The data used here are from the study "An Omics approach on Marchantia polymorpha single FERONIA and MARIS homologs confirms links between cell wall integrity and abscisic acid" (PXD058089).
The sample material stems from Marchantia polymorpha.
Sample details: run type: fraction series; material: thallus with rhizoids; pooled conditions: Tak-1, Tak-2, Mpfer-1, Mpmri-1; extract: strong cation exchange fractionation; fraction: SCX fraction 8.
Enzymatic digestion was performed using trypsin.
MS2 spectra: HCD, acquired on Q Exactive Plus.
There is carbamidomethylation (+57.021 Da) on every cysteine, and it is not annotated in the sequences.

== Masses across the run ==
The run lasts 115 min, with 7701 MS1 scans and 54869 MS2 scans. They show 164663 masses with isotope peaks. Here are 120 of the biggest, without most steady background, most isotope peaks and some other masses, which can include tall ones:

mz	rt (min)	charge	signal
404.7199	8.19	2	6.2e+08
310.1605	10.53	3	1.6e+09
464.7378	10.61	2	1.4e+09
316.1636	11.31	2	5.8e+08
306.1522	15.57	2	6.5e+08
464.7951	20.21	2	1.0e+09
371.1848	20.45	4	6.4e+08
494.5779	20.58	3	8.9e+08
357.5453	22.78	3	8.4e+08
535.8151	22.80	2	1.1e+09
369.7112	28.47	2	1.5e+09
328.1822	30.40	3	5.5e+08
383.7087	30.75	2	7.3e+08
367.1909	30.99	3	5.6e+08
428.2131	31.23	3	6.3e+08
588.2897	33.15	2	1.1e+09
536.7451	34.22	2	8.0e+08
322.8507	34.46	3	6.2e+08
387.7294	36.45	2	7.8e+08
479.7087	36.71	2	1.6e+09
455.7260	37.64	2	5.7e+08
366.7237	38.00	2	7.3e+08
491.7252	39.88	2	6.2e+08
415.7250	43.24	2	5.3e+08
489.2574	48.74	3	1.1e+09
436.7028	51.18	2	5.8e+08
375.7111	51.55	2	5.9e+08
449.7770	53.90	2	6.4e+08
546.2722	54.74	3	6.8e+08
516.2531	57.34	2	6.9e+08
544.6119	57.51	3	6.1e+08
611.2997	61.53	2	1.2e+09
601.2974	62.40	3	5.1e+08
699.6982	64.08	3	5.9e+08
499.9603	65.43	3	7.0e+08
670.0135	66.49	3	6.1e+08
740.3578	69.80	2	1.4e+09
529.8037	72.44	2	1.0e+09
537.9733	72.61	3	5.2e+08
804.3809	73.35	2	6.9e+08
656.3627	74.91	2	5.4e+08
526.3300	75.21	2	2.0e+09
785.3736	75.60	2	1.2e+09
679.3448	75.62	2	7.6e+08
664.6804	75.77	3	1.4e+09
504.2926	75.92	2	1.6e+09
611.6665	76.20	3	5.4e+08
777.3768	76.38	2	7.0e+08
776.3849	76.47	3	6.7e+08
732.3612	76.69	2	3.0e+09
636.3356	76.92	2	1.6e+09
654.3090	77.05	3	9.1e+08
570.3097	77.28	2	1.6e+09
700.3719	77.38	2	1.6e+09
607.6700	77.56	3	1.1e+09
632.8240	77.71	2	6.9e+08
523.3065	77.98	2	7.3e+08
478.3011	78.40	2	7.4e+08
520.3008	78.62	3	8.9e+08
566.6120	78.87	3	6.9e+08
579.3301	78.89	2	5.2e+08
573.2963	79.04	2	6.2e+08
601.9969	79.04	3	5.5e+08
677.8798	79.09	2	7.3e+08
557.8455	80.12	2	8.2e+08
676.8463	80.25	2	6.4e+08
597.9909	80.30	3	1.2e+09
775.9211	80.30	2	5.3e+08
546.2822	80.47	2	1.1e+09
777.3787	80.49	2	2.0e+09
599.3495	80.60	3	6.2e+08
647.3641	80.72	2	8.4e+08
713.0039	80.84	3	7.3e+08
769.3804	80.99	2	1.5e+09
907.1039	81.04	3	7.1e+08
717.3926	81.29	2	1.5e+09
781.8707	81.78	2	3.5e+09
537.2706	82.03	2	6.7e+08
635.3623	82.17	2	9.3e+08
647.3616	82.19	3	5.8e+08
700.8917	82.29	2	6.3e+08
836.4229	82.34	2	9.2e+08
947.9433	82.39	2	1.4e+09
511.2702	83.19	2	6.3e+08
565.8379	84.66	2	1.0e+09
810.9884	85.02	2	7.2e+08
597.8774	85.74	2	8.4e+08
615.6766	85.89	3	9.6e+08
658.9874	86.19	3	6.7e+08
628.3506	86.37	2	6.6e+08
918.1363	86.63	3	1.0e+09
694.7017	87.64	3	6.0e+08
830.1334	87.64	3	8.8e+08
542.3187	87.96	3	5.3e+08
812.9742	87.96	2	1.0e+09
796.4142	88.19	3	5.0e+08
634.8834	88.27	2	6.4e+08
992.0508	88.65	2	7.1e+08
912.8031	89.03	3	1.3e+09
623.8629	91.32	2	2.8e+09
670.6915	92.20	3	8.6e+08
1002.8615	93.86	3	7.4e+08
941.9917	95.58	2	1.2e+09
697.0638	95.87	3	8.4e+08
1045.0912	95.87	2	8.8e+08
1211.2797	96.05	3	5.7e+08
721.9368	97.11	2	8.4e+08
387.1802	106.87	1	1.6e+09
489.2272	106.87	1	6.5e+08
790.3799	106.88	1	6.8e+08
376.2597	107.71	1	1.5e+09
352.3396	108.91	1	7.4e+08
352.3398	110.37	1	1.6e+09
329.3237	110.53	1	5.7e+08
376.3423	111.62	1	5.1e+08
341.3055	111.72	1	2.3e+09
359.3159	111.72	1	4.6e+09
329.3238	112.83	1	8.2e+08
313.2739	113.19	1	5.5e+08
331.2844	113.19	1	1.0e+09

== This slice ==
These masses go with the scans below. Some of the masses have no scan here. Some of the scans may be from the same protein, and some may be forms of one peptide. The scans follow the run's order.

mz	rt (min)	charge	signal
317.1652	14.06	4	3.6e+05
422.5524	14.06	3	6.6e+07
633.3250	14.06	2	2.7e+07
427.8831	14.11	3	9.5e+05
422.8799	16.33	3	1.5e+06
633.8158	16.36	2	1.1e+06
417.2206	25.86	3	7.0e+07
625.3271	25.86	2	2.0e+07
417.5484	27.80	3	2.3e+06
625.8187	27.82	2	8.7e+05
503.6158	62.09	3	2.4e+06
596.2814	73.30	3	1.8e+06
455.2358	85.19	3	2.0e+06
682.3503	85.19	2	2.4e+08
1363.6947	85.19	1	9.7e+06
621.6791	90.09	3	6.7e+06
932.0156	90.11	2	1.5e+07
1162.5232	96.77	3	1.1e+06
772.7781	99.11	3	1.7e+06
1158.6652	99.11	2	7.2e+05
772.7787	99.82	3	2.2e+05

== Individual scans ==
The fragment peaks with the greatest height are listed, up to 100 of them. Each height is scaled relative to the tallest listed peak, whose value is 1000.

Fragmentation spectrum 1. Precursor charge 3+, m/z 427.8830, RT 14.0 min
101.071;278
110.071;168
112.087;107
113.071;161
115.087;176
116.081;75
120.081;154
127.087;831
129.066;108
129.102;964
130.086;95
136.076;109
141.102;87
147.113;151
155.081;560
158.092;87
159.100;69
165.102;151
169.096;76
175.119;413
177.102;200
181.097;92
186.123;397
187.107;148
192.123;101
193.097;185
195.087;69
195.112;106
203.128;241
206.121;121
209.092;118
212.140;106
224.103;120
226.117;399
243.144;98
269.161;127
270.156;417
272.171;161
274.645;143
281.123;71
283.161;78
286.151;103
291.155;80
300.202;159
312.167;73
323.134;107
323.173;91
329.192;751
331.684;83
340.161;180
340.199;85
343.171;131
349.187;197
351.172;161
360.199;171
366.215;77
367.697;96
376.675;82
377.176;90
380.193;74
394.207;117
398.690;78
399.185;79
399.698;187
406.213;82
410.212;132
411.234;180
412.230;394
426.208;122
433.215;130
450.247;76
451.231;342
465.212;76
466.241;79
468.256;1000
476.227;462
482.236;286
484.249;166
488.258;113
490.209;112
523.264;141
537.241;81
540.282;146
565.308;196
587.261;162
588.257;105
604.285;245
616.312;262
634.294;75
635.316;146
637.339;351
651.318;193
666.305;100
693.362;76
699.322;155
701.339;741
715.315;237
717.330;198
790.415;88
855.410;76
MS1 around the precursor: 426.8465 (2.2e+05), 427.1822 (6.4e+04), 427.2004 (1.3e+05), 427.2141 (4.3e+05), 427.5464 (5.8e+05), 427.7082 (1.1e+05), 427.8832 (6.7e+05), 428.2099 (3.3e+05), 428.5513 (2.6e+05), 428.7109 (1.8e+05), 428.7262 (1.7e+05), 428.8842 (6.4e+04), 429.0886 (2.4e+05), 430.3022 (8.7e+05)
Peak identities: y1 +R at 175.119 | y2 +P at 272.171 | y3 +G at 329.192 | y3(2+) at 165.102 | y6 +PQM[Dioxidation] at 717.330 | b2 +KG at 186.123 | b4 +PQ at 411.234 | b4(2+) at 206.121 | b5 +G at 468.256 | b6 +P at 565.308 | b6(2+) at 283.161 | b7(2+) +P at 331.684 | b8 +Q at 790.415 | y1-NH3 at 158.092 | y3-NH3 at 312.167 | y7-NH3(2+) at 399.185 | b2-NH3 at 169.096 | b4-NH3 at 394.207 | b5-H2O at 450.247 | b5-NH3 at 451.231 | b5-NH3(2+) at 226.117 | b6-NH3(2+) at 274.645 | b7-NH3(2+) at 323.173 | int. GPQG at 340.161 | int. PQGP at 380.193 | imm(Q) at 101.071 | imm(R-NH3) at 112.087
Proposed peptide: KGPQGPPQM[Dioxidation]GPR
Estimated confidence: high, 90%

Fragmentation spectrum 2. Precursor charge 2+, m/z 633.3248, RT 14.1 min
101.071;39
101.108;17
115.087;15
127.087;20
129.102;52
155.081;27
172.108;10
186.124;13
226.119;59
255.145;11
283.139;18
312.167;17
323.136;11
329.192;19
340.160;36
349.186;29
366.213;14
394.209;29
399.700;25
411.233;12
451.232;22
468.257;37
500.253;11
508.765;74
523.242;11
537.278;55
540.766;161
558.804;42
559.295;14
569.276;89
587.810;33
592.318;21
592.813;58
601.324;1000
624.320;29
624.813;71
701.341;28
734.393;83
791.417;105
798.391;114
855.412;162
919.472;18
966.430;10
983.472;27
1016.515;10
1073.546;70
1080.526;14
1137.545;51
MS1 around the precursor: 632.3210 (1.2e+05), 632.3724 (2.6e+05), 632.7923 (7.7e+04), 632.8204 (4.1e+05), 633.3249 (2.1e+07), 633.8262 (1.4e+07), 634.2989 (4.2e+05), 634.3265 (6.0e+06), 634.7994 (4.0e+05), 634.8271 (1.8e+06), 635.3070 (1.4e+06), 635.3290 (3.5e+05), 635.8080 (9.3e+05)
Relative to scan 1, the neutral mass is about 15.99 Da lighter. Shared peaks include scan 1's b2, b4, b5 and y3. Moved by the same mass: scan 1's y6 to 701.341.
Peak identities: y3 +GPR at 329.192 | y6 +PQM[Oxidation] at 701.341 | y7 +P at 798.391 | y7(2+) at 399.700 | y8 +G at 855.412 | y9 +Q at 983.472 | y10 +P at 1080.526 | y10(2+) at 540.766 | y11 +G at 1137.545 | y11(2+) at 569.276 | b2 +KG at 186.124 | b4 +PQ at 411.233 | b5 +G at 468.257 | y2-NH3 at 255.145 | y3-NH3 at 312.167 | y7-CH4SO at 734.393 | y8-CH4SO at 791.417 | y9-CH4SO at 919.472 | y10-CH4SO(2+) at 508.765 | y11-CH4SO at 1073.546 | y11-CH4SO(2+) at 537.278 | b4-NH3 at 394.209 | b5-NH3 at 451.232 | a1 at 101.108 | prec-CH4SO(2+) at 601.324 | prec-H2O(2+) at 624.320 | prec-NH3(2+) at 624.813 | int. GPQ at 283.139 | int. GPQG at 340.160 | imm(Q) at 101.071
Proposed peptide: KGPQGPPQM[Oxidation]GPR
Estimated confidence: very high, 99%

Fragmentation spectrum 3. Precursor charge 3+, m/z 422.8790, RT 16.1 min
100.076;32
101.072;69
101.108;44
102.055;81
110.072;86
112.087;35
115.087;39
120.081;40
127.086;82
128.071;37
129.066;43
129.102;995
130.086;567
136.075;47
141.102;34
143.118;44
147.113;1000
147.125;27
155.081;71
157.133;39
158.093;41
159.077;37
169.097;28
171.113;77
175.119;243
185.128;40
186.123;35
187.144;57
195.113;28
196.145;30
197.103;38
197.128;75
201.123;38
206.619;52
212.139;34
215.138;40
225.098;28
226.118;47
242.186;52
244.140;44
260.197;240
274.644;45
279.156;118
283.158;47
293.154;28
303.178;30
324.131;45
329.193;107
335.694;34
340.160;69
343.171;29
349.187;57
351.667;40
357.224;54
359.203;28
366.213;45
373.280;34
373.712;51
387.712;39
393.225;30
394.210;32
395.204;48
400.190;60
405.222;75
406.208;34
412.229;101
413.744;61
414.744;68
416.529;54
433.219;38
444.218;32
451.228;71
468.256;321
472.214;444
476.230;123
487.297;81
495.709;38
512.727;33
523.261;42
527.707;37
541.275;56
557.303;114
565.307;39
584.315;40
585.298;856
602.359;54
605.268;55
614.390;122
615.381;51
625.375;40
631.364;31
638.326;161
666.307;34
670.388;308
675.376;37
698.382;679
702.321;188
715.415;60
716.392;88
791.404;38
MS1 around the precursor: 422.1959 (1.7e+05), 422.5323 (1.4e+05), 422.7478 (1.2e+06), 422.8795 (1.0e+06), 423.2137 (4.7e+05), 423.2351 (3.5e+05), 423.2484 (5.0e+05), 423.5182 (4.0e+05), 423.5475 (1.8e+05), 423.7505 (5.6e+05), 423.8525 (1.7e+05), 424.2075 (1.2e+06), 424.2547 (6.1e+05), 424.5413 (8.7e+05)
Relative to scan 2, this peptide measures about 0.98 Da heavier. Recurring here: scan 2's b2, b5 and y3. Shifted by that mass, divided by the ion's charge: that scan's y6 to 702.321, y7(2+) to 400.190.
Peak identities: y1 +R at 175.119 | y3 +GP at 329.193 | y4 +M[Oxidation] at 476.230 | y5 +Q[Deamidated] at 605.268 | y6 +P at 702.321 | y6(2+) at 351.667 | y7(2+) +P at 400.190 | b2 +KG at 186.123 | b5 +PQG at 468.256 | b6 +P at 565.307 | b6(2+) at 283.158 | b8 +PQ[Deamidated] at 791.404 | y1-NH3 at 158.093 | y4-CH4SO at 412.229 | y5-CH4SO at 541.275 | y6-CH4SO at 638.326 | b2-NH3 at 169.097 | b4-H2O at 393.225 | b4-NH3 at 394.210 | b5-NH3 at 451.228 | b5-NH3(2+) at 226.118 | b6-NH3(2+) at 274.644 | a1 at 101.108 | imm(Q) at 101.072 | imm(R-NH3) at 112.087
Proposed peptide: KGPQGPPQ[Deamidated]M[Oxidation]GPR
Estimated confidence: very high, 99%

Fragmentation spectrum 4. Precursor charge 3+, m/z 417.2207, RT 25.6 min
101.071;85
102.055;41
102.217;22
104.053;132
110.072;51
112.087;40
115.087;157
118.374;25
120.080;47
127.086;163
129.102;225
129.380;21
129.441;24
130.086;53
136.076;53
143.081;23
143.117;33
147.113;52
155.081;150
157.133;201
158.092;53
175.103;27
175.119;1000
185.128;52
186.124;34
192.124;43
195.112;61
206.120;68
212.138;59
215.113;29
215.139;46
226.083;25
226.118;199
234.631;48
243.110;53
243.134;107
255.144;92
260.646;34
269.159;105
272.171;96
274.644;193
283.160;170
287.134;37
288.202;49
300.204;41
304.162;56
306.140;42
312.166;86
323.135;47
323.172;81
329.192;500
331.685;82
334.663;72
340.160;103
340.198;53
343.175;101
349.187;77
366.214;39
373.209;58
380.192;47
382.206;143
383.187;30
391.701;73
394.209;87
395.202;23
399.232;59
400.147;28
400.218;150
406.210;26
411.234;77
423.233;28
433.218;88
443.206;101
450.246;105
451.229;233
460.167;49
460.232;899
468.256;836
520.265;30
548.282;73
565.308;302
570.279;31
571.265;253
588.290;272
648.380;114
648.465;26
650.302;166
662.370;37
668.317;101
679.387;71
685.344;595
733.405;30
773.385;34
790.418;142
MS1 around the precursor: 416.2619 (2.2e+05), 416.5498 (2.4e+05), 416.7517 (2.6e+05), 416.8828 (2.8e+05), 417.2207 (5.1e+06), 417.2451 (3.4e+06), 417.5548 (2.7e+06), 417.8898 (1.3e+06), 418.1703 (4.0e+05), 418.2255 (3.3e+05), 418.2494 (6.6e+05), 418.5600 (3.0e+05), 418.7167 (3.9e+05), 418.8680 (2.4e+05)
Against scan 2, this peptide measures about 15.99 Da lighter. The peaks in common include scan 2's b2, b4, b5 and y3. Moved by the same mass, divided by the ion's charge: scan 2's y6 to 685.344, y7(2+) to 391.701.
Peak identities: y1 +R at 175.119 | y2 +P at 272.171 | y3 +G at 329.192 | y4 +M at 460.232 | y5 +Q at 588.290 | y6 +P at 685.344 | y6(2+) at 343.175 | y7(2+) +P at 391.701 | b2 +KG at 186.124 | b4 +PQ at 411.234 | b4(2+) at 206.120 | b5 +G at 468.256 | b5(2+) at 234.631 | b6 +P at 565.308 | b6(2+) at 283.160 | b7(2+) +P at 331.685 | b8 +Q at 790.418 | y1-NH3 at 158.092 | y2-NH3 at 255.144 | y3-NH3 at 312.166 | y4-NH3 at 443.206 | y5-NH3 at 571.265 | y6-NH3 at 668.317 | y6-NH3(2+) at 334.663 | y7-NH3(2+) at 383.187 | b4-NH3 at 394.209 | b5-H2O at 450.246 | b5-NH3 at 451.229 | b5-NH3(2+) at 226.118 | b6-NH3 at 548.282 | b6-NH3(2+) at 274.644 | b7-NH3(2+) at 323.172 | b8-NH3 at 773.385 | int. GP-CO at 127.086 | int. GP at 155.081 | int. PP at 195.112 | int. GPQG at 340.160 | int. PQGP at 380.192 | imm(Q) at 101.071 | imm(M) at 104.053 | imm(R-NH3) at 112.087
Proposed peptide: KGPQGPPQMGPR
Estimated confidence: very high, 99%

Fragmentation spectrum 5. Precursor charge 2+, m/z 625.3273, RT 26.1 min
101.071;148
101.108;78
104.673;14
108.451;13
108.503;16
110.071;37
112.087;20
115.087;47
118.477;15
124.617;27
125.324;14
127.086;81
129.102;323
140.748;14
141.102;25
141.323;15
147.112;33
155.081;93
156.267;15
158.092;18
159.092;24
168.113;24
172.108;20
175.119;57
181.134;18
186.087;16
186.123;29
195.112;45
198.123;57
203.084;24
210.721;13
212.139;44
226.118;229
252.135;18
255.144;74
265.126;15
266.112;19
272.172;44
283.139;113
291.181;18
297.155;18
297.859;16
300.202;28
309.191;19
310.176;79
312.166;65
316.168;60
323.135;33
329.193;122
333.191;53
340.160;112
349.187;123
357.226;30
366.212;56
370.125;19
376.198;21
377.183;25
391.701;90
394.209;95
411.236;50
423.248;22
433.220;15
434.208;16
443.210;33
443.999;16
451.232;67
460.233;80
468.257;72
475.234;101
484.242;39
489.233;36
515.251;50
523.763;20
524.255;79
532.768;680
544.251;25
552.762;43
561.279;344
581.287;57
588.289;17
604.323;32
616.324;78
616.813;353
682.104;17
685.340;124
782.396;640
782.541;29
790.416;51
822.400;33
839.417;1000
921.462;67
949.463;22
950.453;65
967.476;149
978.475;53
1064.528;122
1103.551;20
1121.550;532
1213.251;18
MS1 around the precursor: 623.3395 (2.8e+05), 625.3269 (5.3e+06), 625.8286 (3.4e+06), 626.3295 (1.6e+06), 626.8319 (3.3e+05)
Same neutral mass as scan 4, in a different charge state and at about the same time. The peaks in common include that scan's b8, y1, y2, y3, y4, y5, y6 and y7(2+).
Peak identities: y1 +R at 175.119 | y2 +P at 272.172 | y3 +G at 329.193 | y4 +M at 460.233 | y5 +Q at 588.289 | y6 +P at 685.340 | y7 +P at 782.396 | y7(2+) at 391.701 | y8 +G at 839.417 | y9 +Q at 967.476 | y9(2+) at 484.242 | y10 +P at 1064.528 | y10(2+) at 532.768 | y11 +G at 1121.550 | y11(2+) at 561.279 | b2 +KG at 186.123 | b4 +PQ at 411.236 | b5 +G at 468.257 | b8 +PPQ at 790.416 | b9 +M at 921.462 | b10 +G at 978.475 | y1-NH3 at 158.092 | y2-NH3 at 255.144 | y3-NH3 at 312.166 | y4-NH3 at 443.210 | y8-NH3 at 822.400 | y9-NH3 at 950.453 | y10-NH3(2+) at 524.255 | y11-NH3(2+) at 552.762 | b2-H2O at 168.113 | b4-NH3 at 394.209 | b5-NH3 at 451.232 | a1 at 101.108 | prec-H2O(2+) at 616.324 | prec-NH3(2+) at 616.813 | int. GP-CO at 127.086 | int. GP at 155.081 | int. QG at 186.087 | int. PP at 195.112 | int. PQ-CO at 198.123 | int. PQ at 226.118 | int. GPP at 252.135 | int. GPQ at 283.139 | int. GPQG at 340.160 | imm(Q) at 101.071 | imm(R-NH3) at 112.087
Proposed peptide: KGPQGPPQMGPR
Estimated confidence: very high, 99%

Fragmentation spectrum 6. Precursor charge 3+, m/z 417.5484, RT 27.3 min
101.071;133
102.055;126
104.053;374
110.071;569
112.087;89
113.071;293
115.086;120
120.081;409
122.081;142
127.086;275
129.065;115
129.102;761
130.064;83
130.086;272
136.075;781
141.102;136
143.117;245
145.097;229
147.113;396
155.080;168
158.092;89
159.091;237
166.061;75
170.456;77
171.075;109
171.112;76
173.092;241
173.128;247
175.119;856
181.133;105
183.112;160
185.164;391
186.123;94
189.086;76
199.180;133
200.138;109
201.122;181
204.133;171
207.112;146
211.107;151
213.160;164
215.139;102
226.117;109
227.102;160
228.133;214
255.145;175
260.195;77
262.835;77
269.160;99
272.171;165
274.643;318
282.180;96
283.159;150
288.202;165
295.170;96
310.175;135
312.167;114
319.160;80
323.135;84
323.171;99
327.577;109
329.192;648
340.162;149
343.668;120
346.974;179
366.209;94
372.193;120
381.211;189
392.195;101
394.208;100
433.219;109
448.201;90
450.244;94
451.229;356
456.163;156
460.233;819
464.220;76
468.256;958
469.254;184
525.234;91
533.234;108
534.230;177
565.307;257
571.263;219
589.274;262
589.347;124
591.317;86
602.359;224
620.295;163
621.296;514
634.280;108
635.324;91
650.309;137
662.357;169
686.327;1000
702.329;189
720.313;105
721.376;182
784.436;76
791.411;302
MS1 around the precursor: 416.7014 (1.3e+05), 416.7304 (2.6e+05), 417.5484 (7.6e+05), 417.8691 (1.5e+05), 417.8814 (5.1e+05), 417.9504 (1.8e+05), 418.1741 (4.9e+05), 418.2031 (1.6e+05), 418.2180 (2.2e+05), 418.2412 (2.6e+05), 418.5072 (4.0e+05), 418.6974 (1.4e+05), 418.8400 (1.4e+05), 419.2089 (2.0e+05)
Against scan 4, this peptide measures about 0.98 Da heavier. Shared peaks include scan 4's b2, b5, b6, b6(2+), y1, y2, y3 and y4. Shifted by that mass, divided by the ion's charge: that scan's b8 to 791.411, y5 to 589.274, y6 to 686.327, y6(2+) to 343.668, y7(2+) to 392.195.
Peak identities: y1 +R at 175.119 | y2 +P at 272.171 | y3 +G at 329.192 | y4 +M at 460.233 | y5 +Q[Deamidated] at 589.274 | y6 +P at 686.327 | y6(2+) at 343.668 | y7(2+) +P at 392.195 | b2 +KG at 186.123 | b5 +PQG at 468.256 | b6 +P at 565.307 | b6(2+) at 283.159 | b7 +P at 662.357 | b8 +Q[Deamidated] at 791.411 | y1-NH3 at 158.092 | y2-NH3 at 255.145 | y3-NH3 at 312.167 | b4-NH3 at 394.208 | b5-H2O at 450.244 | b5-NH3 at 451.229 | b5-NH3(2+) at 226.117 | b6-NH3(2+) at 274.643 | b7-NH3(2+) at 323.171 | int. GPQG at 340.162 | imm(Q) at 101.071 | imm(M) at 104.053 | imm(R-NH3) at 112.087
Proposed peptide: KGPQGPPQ[Deamidated]MGPR
Estimated confidence: very high, 99%

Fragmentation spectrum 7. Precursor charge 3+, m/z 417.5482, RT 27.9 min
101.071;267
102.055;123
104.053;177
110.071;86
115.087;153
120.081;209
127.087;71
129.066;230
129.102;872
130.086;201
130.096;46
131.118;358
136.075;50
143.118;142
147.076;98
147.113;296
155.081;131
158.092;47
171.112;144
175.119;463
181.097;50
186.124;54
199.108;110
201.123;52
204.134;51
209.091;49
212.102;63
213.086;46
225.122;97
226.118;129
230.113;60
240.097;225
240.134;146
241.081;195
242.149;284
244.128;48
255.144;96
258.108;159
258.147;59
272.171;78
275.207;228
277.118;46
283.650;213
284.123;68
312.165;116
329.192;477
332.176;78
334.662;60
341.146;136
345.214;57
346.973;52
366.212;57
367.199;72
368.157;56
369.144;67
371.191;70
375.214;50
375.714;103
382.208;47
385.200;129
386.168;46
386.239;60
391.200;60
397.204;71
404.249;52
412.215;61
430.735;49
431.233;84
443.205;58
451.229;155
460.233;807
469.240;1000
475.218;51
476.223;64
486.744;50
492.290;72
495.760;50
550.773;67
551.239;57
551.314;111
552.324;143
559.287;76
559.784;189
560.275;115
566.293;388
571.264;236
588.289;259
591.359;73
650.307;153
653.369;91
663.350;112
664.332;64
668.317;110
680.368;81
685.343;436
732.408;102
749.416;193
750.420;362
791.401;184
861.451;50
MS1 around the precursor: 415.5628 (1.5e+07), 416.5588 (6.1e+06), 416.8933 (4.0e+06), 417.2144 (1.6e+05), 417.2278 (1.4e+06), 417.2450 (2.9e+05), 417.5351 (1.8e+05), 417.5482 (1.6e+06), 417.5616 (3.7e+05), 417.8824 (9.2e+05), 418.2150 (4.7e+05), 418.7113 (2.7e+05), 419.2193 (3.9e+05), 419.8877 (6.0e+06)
The same precursor as scan 6. A modification may sit on another residue here, which would move the fragments between the two sites. Shared peaks include scan 6's b2, b8, y1, y2, y3 and y4.
Peak identities: y1 +R at 175.119 | y2 +P at 272.171 | y3 +G at 329.192 | y4 +M at 460.233 | y5 +Q at 588.289 | y6 +P at 685.343 | b2 +KG at 186.124 | b4 +PQ[Deamidated] at 412.215 | b5 +G at 469.240 | b6 +P at 566.293 | b6(2+) at 283.650 | b7 +P at 663.350 | b7(2+) at 332.176 | b8 +Q at 791.401 | y1-NH3 at 158.092 | y2-NH3 at 255.144 | y3-NH3 at 312.165 | y4-NH3 at 443.205 | y5-NH3 at 571.264 | y6-NH3 at 668.317 | y6-NH3(2+) at 334.662 | y9-NH3(2+) at 476.223 | b5-H2O at 451.229 | b5-H2O(2+) at 226.118 | int. GPQ[Deamidated] at 284.123 | int. GPQ[Deamidated]G at 341.146 | imm(Q) at 101.071 | imm(M) at 104.053
Proposed peptide: KGPQ[Deamidated]GPPQMGPR
Estimated confidence: very high, 98%

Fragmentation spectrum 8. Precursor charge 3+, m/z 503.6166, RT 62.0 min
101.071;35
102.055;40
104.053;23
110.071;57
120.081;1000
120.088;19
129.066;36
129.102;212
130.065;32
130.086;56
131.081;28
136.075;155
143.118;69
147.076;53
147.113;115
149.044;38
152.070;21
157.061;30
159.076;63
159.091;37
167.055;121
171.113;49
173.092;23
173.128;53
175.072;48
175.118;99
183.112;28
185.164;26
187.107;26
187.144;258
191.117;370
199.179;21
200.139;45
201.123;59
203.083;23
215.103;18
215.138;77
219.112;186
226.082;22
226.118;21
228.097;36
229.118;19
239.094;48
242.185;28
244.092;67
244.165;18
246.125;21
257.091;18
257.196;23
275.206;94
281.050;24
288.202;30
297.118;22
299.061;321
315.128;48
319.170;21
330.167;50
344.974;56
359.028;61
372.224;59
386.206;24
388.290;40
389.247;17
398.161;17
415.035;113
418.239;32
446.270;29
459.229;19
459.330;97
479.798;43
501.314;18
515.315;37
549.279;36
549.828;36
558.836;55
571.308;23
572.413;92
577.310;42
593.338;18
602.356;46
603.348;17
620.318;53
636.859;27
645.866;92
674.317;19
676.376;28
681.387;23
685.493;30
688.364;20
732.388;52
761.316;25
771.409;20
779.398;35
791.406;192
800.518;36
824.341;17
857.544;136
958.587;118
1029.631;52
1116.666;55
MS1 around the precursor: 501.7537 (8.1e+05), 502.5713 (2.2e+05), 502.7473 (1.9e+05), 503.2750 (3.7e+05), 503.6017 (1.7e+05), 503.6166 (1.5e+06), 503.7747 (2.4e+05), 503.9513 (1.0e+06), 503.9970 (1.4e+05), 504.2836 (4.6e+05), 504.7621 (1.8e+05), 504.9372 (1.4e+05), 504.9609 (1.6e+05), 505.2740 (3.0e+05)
Peak identities: y1 +K at 147.113 | y2 +K at 275.206 | y3 +I at 388.290 | y4 +A at 459.330 | y5 +L at 572.413 | y6 +I at 685.493 | y7 +D at 800.518 | y8 +G at 857.544 | y9 +T at 958.587 | y9(2+) at 479.798 | y10 +A at 1029.631 | y10(2+) at 515.315 | y11 +S at 1116.666 | y11(2+) at 558.836 | y12(2+) +S at 602.356 | y13(2+) +S at 645.866 | y14(2+) +A at 681.387 | b2 +FA at 219.112 | b9 at 824.341 | y1-H2O at 129.102 | y1-NH3 at 130.086 | y2-H2O at 257.196 | y11-H2O(2+) at 549.828 | y12-H2O(2+) at 593.338 | y13-H2O(2+) at 636.859 | a2 at 191.117 | int. AS-CO at 131.081 | int. SS-CO at 147.076 | int. SS-H2O at 157.061 | int. AS at 159.076 | int. AT at 173.092 | int. SS at 175.072 | int. DI-CO at 201.123 | int. DI at 229.118 | int. IK at 242.185 | imm(F) at 120.081
Proposed peptide: FASSSATGDILAIKK
Estimated confidence: very high, 99%

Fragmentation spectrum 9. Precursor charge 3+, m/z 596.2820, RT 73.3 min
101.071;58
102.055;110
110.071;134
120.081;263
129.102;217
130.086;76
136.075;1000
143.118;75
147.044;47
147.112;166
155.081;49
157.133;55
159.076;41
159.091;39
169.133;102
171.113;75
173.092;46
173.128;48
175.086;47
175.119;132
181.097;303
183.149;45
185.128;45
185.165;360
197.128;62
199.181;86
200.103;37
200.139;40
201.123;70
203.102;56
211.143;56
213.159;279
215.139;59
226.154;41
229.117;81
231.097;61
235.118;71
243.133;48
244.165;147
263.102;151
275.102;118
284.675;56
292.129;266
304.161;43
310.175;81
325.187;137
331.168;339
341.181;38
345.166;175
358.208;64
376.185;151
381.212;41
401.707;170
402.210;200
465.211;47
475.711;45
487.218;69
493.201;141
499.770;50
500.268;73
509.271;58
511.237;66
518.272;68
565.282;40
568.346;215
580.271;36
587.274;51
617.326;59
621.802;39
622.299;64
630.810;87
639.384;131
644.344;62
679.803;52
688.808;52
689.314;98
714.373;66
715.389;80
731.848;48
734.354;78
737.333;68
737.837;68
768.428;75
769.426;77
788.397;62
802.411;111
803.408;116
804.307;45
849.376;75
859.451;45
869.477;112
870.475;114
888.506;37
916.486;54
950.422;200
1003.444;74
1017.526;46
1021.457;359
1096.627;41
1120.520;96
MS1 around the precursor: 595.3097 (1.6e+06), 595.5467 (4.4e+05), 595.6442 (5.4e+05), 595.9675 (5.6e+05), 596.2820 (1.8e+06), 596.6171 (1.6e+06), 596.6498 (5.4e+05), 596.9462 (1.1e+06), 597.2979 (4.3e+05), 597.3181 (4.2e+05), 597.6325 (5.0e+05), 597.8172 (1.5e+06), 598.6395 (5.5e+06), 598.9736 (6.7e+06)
Peak identities: y1 +K at 147.112 | y3 +YA at 381.212 | y4 +H at 518.272 | y6 +TD at 734.354 | y7 +D at 849.376 | y8 +T at 950.422 | y8(2+) at 475.711 | y9 +A at 1021.457 | y9(2+) at 511.237 | y10 +V at 1120.520 | b2 +YQ at 292.129 | y1-H2O at 129.102 | y1-NH3 at 130.086 | y2-H2O at 200.139 | y2-NH3 at 201.123 | y9-H2O at 1003.444 | b2-NH3 at 275.102 | int. FDL at 376.185 | imm(Q) at 101.071 | imm(H) at 110.071 | imm(F) at 120.081 | imm(Y) at 136.075
Proposed peptide: YQFDLVATDTDHYAK
Estimated confidence: very high, 99%

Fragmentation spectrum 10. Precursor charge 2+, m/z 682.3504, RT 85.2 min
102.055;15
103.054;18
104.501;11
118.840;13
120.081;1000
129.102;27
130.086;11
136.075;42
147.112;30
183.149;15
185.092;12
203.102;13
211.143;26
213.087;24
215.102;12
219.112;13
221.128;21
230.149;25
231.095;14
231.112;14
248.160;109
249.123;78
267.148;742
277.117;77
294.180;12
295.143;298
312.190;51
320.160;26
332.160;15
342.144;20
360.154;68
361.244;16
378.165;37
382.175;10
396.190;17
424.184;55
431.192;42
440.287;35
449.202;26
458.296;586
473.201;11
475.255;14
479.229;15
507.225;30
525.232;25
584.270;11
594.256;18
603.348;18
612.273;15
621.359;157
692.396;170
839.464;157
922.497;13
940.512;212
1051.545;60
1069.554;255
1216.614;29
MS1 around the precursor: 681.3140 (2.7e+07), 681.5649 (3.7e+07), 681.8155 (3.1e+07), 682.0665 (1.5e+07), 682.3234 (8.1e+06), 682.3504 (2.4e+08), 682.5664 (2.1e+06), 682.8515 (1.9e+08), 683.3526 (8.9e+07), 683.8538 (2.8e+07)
Peak identities: y1 +K at 147.112 | y2 +T at 248.160 | y3 +L at 361.244 | y4 +P at 458.296 | y5 +Y at 621.359 | y6 +A at 692.396 | y7 +F at 839.464 | y8 +T at 940.512 | y9 +E at 1069.554 | y10 +F at 1216.614 | b2 +FF at 295.143 | b3 +E at 424.184 | b4 +T at 525.232 | y1-H2O at 129.102 | y1-NH3 at 130.086 | y2-H2O at 230.149 | y4-H2O at 440.287 | y5-H2O at 603.348 | y8-H2O at 922.497 | y9-H2O at 1051.545 | b4-H2O at 507.225 | a2 at 267.148 | a3 at 396.190 | int. PL-CO at 183.149 | int. ET-CO at 203.102 | int. PL at 211.143 | int. ET-H2O at 213.087 | int. FA at 219.112 | int. TF-CO at 221.128 | int. ET at 231.095 | int. TF-H2O at 231.112 | int. TF at 249.123 | int. FE at 277.117 | int. PLT-H2O at 294.180 | int. PLT at 312.190 | int. TFA at 320.160 | int. AYP at 332.160 | int. FET-H2O at 360.154 | int. FET at 378.165 | int. FAY at 382.175 | int. ETFA at 449.202 | int. YPLT at 475.255 | int. FAYP at 479.229 | imm(E) at 102.055 | imm(F) at 120.081 | imm(Y) at 136.075
Proposed peptide: FFETFAYPLTK
Estimated confidence: very high, 99%

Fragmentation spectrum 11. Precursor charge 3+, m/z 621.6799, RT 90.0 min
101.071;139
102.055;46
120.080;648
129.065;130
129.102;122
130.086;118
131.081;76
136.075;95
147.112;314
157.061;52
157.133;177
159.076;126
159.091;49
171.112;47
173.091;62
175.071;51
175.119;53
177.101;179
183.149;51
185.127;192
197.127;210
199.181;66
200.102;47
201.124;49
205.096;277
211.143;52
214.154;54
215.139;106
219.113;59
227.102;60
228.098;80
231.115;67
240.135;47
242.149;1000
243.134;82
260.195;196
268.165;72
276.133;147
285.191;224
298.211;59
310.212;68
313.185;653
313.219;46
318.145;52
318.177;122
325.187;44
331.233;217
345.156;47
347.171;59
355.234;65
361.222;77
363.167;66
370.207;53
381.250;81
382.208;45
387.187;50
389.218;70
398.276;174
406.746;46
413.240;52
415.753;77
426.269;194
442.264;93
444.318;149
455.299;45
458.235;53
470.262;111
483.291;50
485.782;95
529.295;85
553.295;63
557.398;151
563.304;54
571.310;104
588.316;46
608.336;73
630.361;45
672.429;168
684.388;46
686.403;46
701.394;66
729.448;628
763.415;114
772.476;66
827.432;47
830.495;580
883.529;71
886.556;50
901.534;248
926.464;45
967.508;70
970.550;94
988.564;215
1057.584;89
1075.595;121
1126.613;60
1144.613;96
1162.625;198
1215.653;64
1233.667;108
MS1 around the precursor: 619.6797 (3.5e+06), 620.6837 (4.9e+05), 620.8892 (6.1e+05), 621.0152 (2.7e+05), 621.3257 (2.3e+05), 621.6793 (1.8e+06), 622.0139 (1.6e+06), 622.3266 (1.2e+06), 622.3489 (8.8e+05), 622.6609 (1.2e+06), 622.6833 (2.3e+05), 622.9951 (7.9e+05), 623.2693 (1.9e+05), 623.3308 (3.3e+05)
Peak identities: y1 +K at 147.112 | y2 +I at 260.195 | y3 +A at 331.233 | y4 +L at 444.318 | y5 +I at 557.398 | y6 +D at 672.429 | y7 +G at 729.448 | y8 +T at 830.495 | y8(2+) at 415.753 | y9 +A at 901.534 | y10 +S at 988.564 | y11 +S at 1075.595 | y12 +S at 1162.625 | y13 +A at 1233.667 | b2 +GA at 129.065 | b3 +L at 242.149 | b4 +A at 313.185 | b5 +L at 426.269 | b6 +G at 483.291 | b7 +F at 630.361 | b8 +A at 701.394 | y1-H2O at 129.102 | y1-NH3 at 130.086 | y8-H2O(2+) at 406.746 | y9-H2O at 883.529 | y9-H2O(2+) at 442.264 | y10-H2O at 970.550 | y10-H2O(2+) at 485.782 | y11-H2O at 1057.584 | y11-H2O(2+) at 529.295 | y12-H2O at 1144.613 | y13-H2O at 1215.653 | y13-H2O(2+) at 608.336 | a2 at 101.071 | a3 at 214.154 | a4 at 285.191 | a5 at 398.276 | a6 at 455.299 | int. AS-CO at 131.081 | int. SS-H2O at 157.061 | int. AL-CO at 157.133 | int. AS at 159.076 | int. LG at 171.112 | int. AT at 173.091 | int. SS at 175.071 | int. GF-CO at 177.101 | int. AL at 185.127 | int. GF at 205.096 | int. FA at 219.113 | int. GFA at 276.133 | int. LAL at 298.211 | int. LALG at 355.234 | int. GFAS at 363.167 | int. TGDI at 387.187 | int. ALGF at 389.218 | int. DILA at 413.240 | imm(F) at 120.080
Proposed peptide: GALALGFASSSATGDILAIK
Estimated confidence: very high, 99%

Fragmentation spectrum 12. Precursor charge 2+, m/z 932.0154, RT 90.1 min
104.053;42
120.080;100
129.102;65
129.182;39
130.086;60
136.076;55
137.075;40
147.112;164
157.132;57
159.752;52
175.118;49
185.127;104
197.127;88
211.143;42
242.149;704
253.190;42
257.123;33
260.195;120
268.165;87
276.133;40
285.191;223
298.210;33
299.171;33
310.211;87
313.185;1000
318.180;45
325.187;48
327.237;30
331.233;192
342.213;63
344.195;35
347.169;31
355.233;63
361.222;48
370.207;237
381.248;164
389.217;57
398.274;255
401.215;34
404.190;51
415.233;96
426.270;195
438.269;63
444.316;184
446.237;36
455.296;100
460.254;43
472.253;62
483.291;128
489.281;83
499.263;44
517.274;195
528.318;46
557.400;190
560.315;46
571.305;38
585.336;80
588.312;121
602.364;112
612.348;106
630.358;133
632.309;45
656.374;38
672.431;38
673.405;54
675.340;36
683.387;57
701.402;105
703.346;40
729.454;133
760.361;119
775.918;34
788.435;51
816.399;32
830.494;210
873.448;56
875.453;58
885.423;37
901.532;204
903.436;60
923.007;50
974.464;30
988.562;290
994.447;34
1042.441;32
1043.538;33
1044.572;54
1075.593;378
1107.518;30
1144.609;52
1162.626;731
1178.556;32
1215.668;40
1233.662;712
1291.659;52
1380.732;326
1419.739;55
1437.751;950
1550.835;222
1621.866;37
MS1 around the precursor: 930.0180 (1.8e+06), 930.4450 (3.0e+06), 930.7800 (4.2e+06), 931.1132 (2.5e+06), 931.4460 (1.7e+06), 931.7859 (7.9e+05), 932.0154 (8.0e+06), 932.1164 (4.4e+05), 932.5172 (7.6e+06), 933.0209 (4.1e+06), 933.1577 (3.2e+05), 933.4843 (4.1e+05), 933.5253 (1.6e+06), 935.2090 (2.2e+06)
The same neutral mass as scan 11, in a different charge state and at about the same time. Shared peaks include scan 11's y6, y7, y8, y9, y10, y11, y12 and y13.
Peak identities: y1 +K at 147.112 | y2 +I at 260.195 | y3 +A at 331.233 | y4 +L at 444.316 | y5 +I at 557.400 | y6 +D at 672.431 | y7 +G at 729.454 | y8 +T at 830.494 | y9 +A at 901.532 | y10 +S at 988.562 | y11 +S at 1075.593 | y12 +S at 1162.626 | y13 +A at 1233.662 | y14 +F at 1380.732 | y15 +G at 1437.751 | y16 +L at 1550.835 | y16(2+) at 775.918 | y17 +A at 1621.866 | b3 +GAL at 242.149 | b4 +A at 313.185 | b5 +L at 426.270 | b6 +G at 483.291 | b7 +F at 630.358 | b8 +A at 701.402 | b10 +SS at 875.453 | y1-H2O at 129.102 | y1-NH3 at 130.086 | y12-H2O at 1144.609 | b7-H2O at 612.348 | b8-H2O at 683.387 | a4 at 285.191 | a5 at 398.274 | a6 at 455.296 | a7 at 602.364 | a8 at 673.405 | prec-H2O(2+) at 923.007 | int. AL-CO at 157.132 | int. AL at 185.127 | int. GFA at 276.133 | int. LAL at 298.210 | int. LGF at 318.180 | int. LALG at 355.233 | int. ALGF at 389.217 | imm(F) at 120.080
Proposed peptide: GALALGFASSSATGDILAIK
Estimated confidence: very high, 99%

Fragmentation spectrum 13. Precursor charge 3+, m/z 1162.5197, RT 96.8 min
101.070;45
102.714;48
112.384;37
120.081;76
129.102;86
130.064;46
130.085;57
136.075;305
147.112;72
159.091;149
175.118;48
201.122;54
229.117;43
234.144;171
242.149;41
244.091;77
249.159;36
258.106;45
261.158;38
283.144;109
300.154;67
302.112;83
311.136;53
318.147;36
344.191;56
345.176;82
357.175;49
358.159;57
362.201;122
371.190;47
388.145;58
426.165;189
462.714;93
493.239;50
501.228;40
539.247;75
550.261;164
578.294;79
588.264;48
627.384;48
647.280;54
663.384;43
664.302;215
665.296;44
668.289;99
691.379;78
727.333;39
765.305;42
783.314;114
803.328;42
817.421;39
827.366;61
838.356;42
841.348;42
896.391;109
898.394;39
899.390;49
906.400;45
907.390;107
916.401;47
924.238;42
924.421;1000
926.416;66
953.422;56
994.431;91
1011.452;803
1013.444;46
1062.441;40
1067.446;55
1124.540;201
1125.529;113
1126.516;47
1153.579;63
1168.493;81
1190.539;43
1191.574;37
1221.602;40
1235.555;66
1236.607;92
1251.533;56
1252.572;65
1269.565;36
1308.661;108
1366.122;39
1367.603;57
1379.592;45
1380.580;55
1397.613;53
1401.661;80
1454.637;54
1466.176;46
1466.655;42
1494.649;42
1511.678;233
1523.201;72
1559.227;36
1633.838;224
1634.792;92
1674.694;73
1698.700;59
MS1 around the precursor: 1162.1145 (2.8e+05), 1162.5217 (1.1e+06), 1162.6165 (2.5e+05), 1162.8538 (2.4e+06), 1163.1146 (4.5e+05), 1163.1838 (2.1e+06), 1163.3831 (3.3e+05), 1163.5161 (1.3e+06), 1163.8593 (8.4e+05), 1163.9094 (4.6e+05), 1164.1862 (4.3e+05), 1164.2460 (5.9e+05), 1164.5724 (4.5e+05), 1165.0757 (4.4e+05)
Peak identities: y1 +K at 147.112 | y2 +S at 234.144 | y3 +Q at 362.201 | y4 +M at 493.239 | y5 +G at 550.261 | y6 +N at 664.302 | y7 +Y at 827.366 | y8 +P at 924.421 | y8(2+) at 462.714 | y9 +S at 1011.452 | y10 +L at 1124.540 | y12 +DQ at 1367.603 | y13 +S at 1454.637 | y14 +G at 1511.678 | b2 +YF at 311.136 | b3 +D at 426.165 | b4 +L at 539.247 | b5 +E at 668.289 | b6 +D at 783.314 | b7 +L at 896.391 | b8 +G at 953.422 | b9 +N at 1067.446 | b10 +T at 1168.493 | b11 +T at 1269.565 | b13 +GA at 1397.613 | b15 +WD at 1698.700 | y1-H2O at 129.102 | y1-NH3 at 130.085 | y3-H2O at 344.191 | y3-NH3 at 345.176 | y6-NH3 at 647.280 | y8-H2O at 906.400 | y8-NH3 at 907.390 | y9-NH3 at 994.431 | y11-NH3 at 1235.555 | y14-NH3 at 1494.649 | b6-H2O at 765.305 | b11-H2O at 1251.533 | b13-H2O at 1379.592 | b13-NH3 at 1380.580 | a2 at 283.144 | int. LS at 201.122 | int. DL at 229.117 | int. QL at 242.149 | int. DQ at 244.091 | int. WD at 302.112 | int. DQL at 357.175 | int. DLE at 358.159 | int. GSDQ at 388.145 | imm(Q) at 101.070 | imm(F) at 120.081 | imm(Y) at 136.075 | imm(W) at 159.091
Proposed peptide: YFDLEDLGNTTGAWDLYGSDQLSPYNGMQSK
Estimated confidence: very high, 99%

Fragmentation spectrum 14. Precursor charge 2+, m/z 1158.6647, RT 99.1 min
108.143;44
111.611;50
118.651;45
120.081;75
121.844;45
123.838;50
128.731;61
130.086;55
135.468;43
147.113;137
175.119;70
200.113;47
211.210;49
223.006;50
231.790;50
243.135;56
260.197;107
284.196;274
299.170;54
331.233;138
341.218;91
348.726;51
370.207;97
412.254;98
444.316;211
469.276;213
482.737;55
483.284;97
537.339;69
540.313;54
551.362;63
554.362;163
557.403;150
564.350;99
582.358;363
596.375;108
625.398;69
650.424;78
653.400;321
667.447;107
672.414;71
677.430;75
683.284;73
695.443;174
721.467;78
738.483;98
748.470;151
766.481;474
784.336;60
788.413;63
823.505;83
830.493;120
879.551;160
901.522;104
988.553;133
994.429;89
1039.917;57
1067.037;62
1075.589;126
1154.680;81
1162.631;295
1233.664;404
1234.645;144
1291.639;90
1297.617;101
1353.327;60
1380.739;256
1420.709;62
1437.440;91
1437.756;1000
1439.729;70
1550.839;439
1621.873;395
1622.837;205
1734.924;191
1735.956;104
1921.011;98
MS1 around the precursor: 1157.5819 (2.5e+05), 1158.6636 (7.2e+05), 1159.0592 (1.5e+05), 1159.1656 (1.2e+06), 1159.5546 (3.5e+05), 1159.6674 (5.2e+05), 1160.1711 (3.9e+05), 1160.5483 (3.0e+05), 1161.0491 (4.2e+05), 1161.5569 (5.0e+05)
Compared with scan 11, this peptide measures about 453.30 Da heavier. Shared peaks include scan 11's y4, y5, y8, y9, y10, y11, y12 and y13. Shifted by that mass: scan 11's b2 to 582.358 (b7 here), b3 to 695.443 (b8 here), b4 to 766.481 (b9 here), b8 to 1154.680 (b13 here).
Peak identities: y1 +K at 147.113 | y2 +I at 260.197 | y3 +A at 331.233 | y4 +L at 444.316 | y5 +I at 557.403 | y8 +TGD at 830.493 | y9 +A at 901.522 | y10 +S at 988.553 | y11 +S at 1075.589 | y12 +S at 1162.631 | y13 +A at 1233.664 | y14 +F at 1380.739 | y15 +G at 1437.756 | y16 +L at 1550.839 | y17 +A at 1621.873 | b3 +LGL at 284.196 | b7 at 582.358 | b8 +L at 695.443 | b9 +A at 766.481 | b13 at 1154.680 | y1-NH3 at 130.086 | y15-NH3 at 1420.709 | b7-H2O at 564.350 | b8-H2O at 677.430 | b9-H2O at 748.470 | a7 at 554.362 | a8 at 667.447 | a9 at 738.483 | int. LGGA at 299.170 | int. GLLG at 341.218 | imm(F) at 120.081
Proposed peptide: LGLLGGALALGFASSSATGDILAIK
Estimated confidence: very high, 99%

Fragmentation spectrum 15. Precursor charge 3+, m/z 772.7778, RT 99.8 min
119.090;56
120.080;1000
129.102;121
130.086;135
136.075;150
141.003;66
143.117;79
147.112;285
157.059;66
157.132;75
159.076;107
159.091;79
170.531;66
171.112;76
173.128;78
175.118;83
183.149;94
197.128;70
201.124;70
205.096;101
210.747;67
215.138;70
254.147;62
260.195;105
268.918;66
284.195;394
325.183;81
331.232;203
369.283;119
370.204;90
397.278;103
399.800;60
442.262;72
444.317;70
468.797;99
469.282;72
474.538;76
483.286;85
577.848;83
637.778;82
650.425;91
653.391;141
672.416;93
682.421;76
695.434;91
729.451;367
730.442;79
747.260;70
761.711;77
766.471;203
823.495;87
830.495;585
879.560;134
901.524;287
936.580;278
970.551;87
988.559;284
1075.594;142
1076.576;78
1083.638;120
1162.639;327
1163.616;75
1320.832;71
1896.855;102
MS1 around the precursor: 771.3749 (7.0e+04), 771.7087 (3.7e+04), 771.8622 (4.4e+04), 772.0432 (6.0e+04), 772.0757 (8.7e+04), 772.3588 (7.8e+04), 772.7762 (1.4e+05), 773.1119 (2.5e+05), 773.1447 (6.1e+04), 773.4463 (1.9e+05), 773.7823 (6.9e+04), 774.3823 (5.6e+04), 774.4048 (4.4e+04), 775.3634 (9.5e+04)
Same neutral mass as scan 14, in a different charge state. The peaks in common include scan 14's y2, y3, y4, y8, y9, y10, y11 and y12.
Peak identities: y1 +K at 147.112 | y2 +I at 260.195 | y3 +A at 331.232 | y4 +L at 444.317 | y6 +DI at 672.416 | y7 +G at 729.451 | y8 +T at 830.495 | y9 +A at 901.524 | y10 +S at 988.559 | y11 +S at 1075.594 | y12 +S at 1162.639 | b2 +LG at 171.112 | b3 +L at 284.195 | b4 +L at 397.278 | b8 at 695.434 | b9 +A at 766.471 | b10 +L at 879.560 | b11 +G at 936.580 | b12 +F at 1083.638 | y1-H2O at 129.102 | y1-NH3 at 130.086 | y9-H2O(2+) at 442.262 | y10-H2O at 970.551 | a2 at 143.117 | a4 at 369.283 | int. AS at 159.076 | int. GF at 205.096 | imm(F) at 120.080
Proposed peptide: LGLLGGALALGFASSSATGDILAIK
Estimated confidence: very high, 99%

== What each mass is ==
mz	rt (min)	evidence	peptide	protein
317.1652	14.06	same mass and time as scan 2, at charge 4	KGPQGPPQM[Oxidation]GPR	Photosystem I reaction center subunit VI, chloroplastic (A0A176WF41)
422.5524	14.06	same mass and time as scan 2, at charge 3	KGPQGPPQM[Oxidation]GPR	Photosystem I reaction center subunit VI, chloroplastic (A0A176WF41)
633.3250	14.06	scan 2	KGPQGPPQM[Oxidation]GPR	Photosystem I reaction center subunit VI, chloroplastic (A0A176WF41)
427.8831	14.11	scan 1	KGPQGPPQM[Dioxidation]GPR	Photosystem I reaction center subunit VI, chloroplastic (A0A176WF41)
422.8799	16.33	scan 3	KGPQGPPQ[Deamidated]M[Oxidation]GPR	Photosystem I reaction center subunit VI, chloroplastic (A0A176WF41)
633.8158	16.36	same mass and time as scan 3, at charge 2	KGPQGPPQ[Deamidated]M[Oxidation]GPR	Photosystem I reaction center subunit VI, chloroplastic (A0A176WF41)
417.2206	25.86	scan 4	KGPQGPPQMGPR	Photosystem I reaction center subunit VI, chloroplastic (A0A176WF41)
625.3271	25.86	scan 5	KGPQGPPQMGPR	Photosystem I reaction center subunit VI, chloroplastic (A0A176WF41)
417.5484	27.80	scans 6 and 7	KGPQGPPQ[Deamidated]MGPR	Photosystem I reaction center subunit VI, chloroplastic (A0A176WF41)
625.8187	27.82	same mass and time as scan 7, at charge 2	KGPQ[Deamidated]GPPQMGPR	Photosystem I reaction center subunit VI, chloroplastic (A0A176WF41)
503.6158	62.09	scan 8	FASSSATGDILAIKK	Photosystem I reaction center subunit VI, chloroplastic (A0A176WF41)
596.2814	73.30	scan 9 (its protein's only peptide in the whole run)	YQFDLVATDTDHYAK	non-reducing end alpha-L-arabinofuranosidase (A0A176WQ59) (rests on one peptide)
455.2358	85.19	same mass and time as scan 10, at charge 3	FFETFAYPLTK	Photosystem I reaction center subunit VI, chloroplastic (A0A176WF41)
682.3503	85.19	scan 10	FFETFAYPLTK	Photosystem I reaction center subunit VI, chloroplastic (A0A176WF41)
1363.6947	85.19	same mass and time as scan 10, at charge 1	FFETFAYPLTK	Photosystem I reaction center subunit VI, chloroplastic (A0A176WF41)
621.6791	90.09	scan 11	GALALGFASSSATGDILAIK	Photosystem I reaction center subunit VI, chloroplastic (A0A176WF41)
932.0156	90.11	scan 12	GALALGFASSSATGDILAIK	Photosystem I reaction center subunit VI, chloroplastic (A0A176WF41)
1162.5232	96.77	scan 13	YFDLEDLGNTTGAWDLYGSDQLSPYNGMQSK	Photosystem I reaction center subunit VI, chloroplastic (A0A176WF41)
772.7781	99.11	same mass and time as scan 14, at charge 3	LGLLGGALALGFASSSATGDILAIK	Photosystem I reaction center subunit VI, chloroplastic (A0A176WF41)
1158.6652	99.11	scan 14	LGLLGGALALGFASSSATGDILAIK	Photosystem I reaction center subunit VI, chloroplastic (A0A176WF41)
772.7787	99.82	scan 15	LGLLGGALALGFASSSATGDILAIK	Photosystem I reaction center subunit VI, chloroplastic (A0A176WF41)

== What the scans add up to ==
- Scans 1, 2, 3, 4, 5, 6, 7, 8, 10, 11, 12, 13, 14 and 15: 6 peptides of Photosystem I reaction center subunit VI, chloroplastic (AXG93_1838s1400, A0A176WF41). These scans cover residues 55-96 and 103-139 of its 142 residues.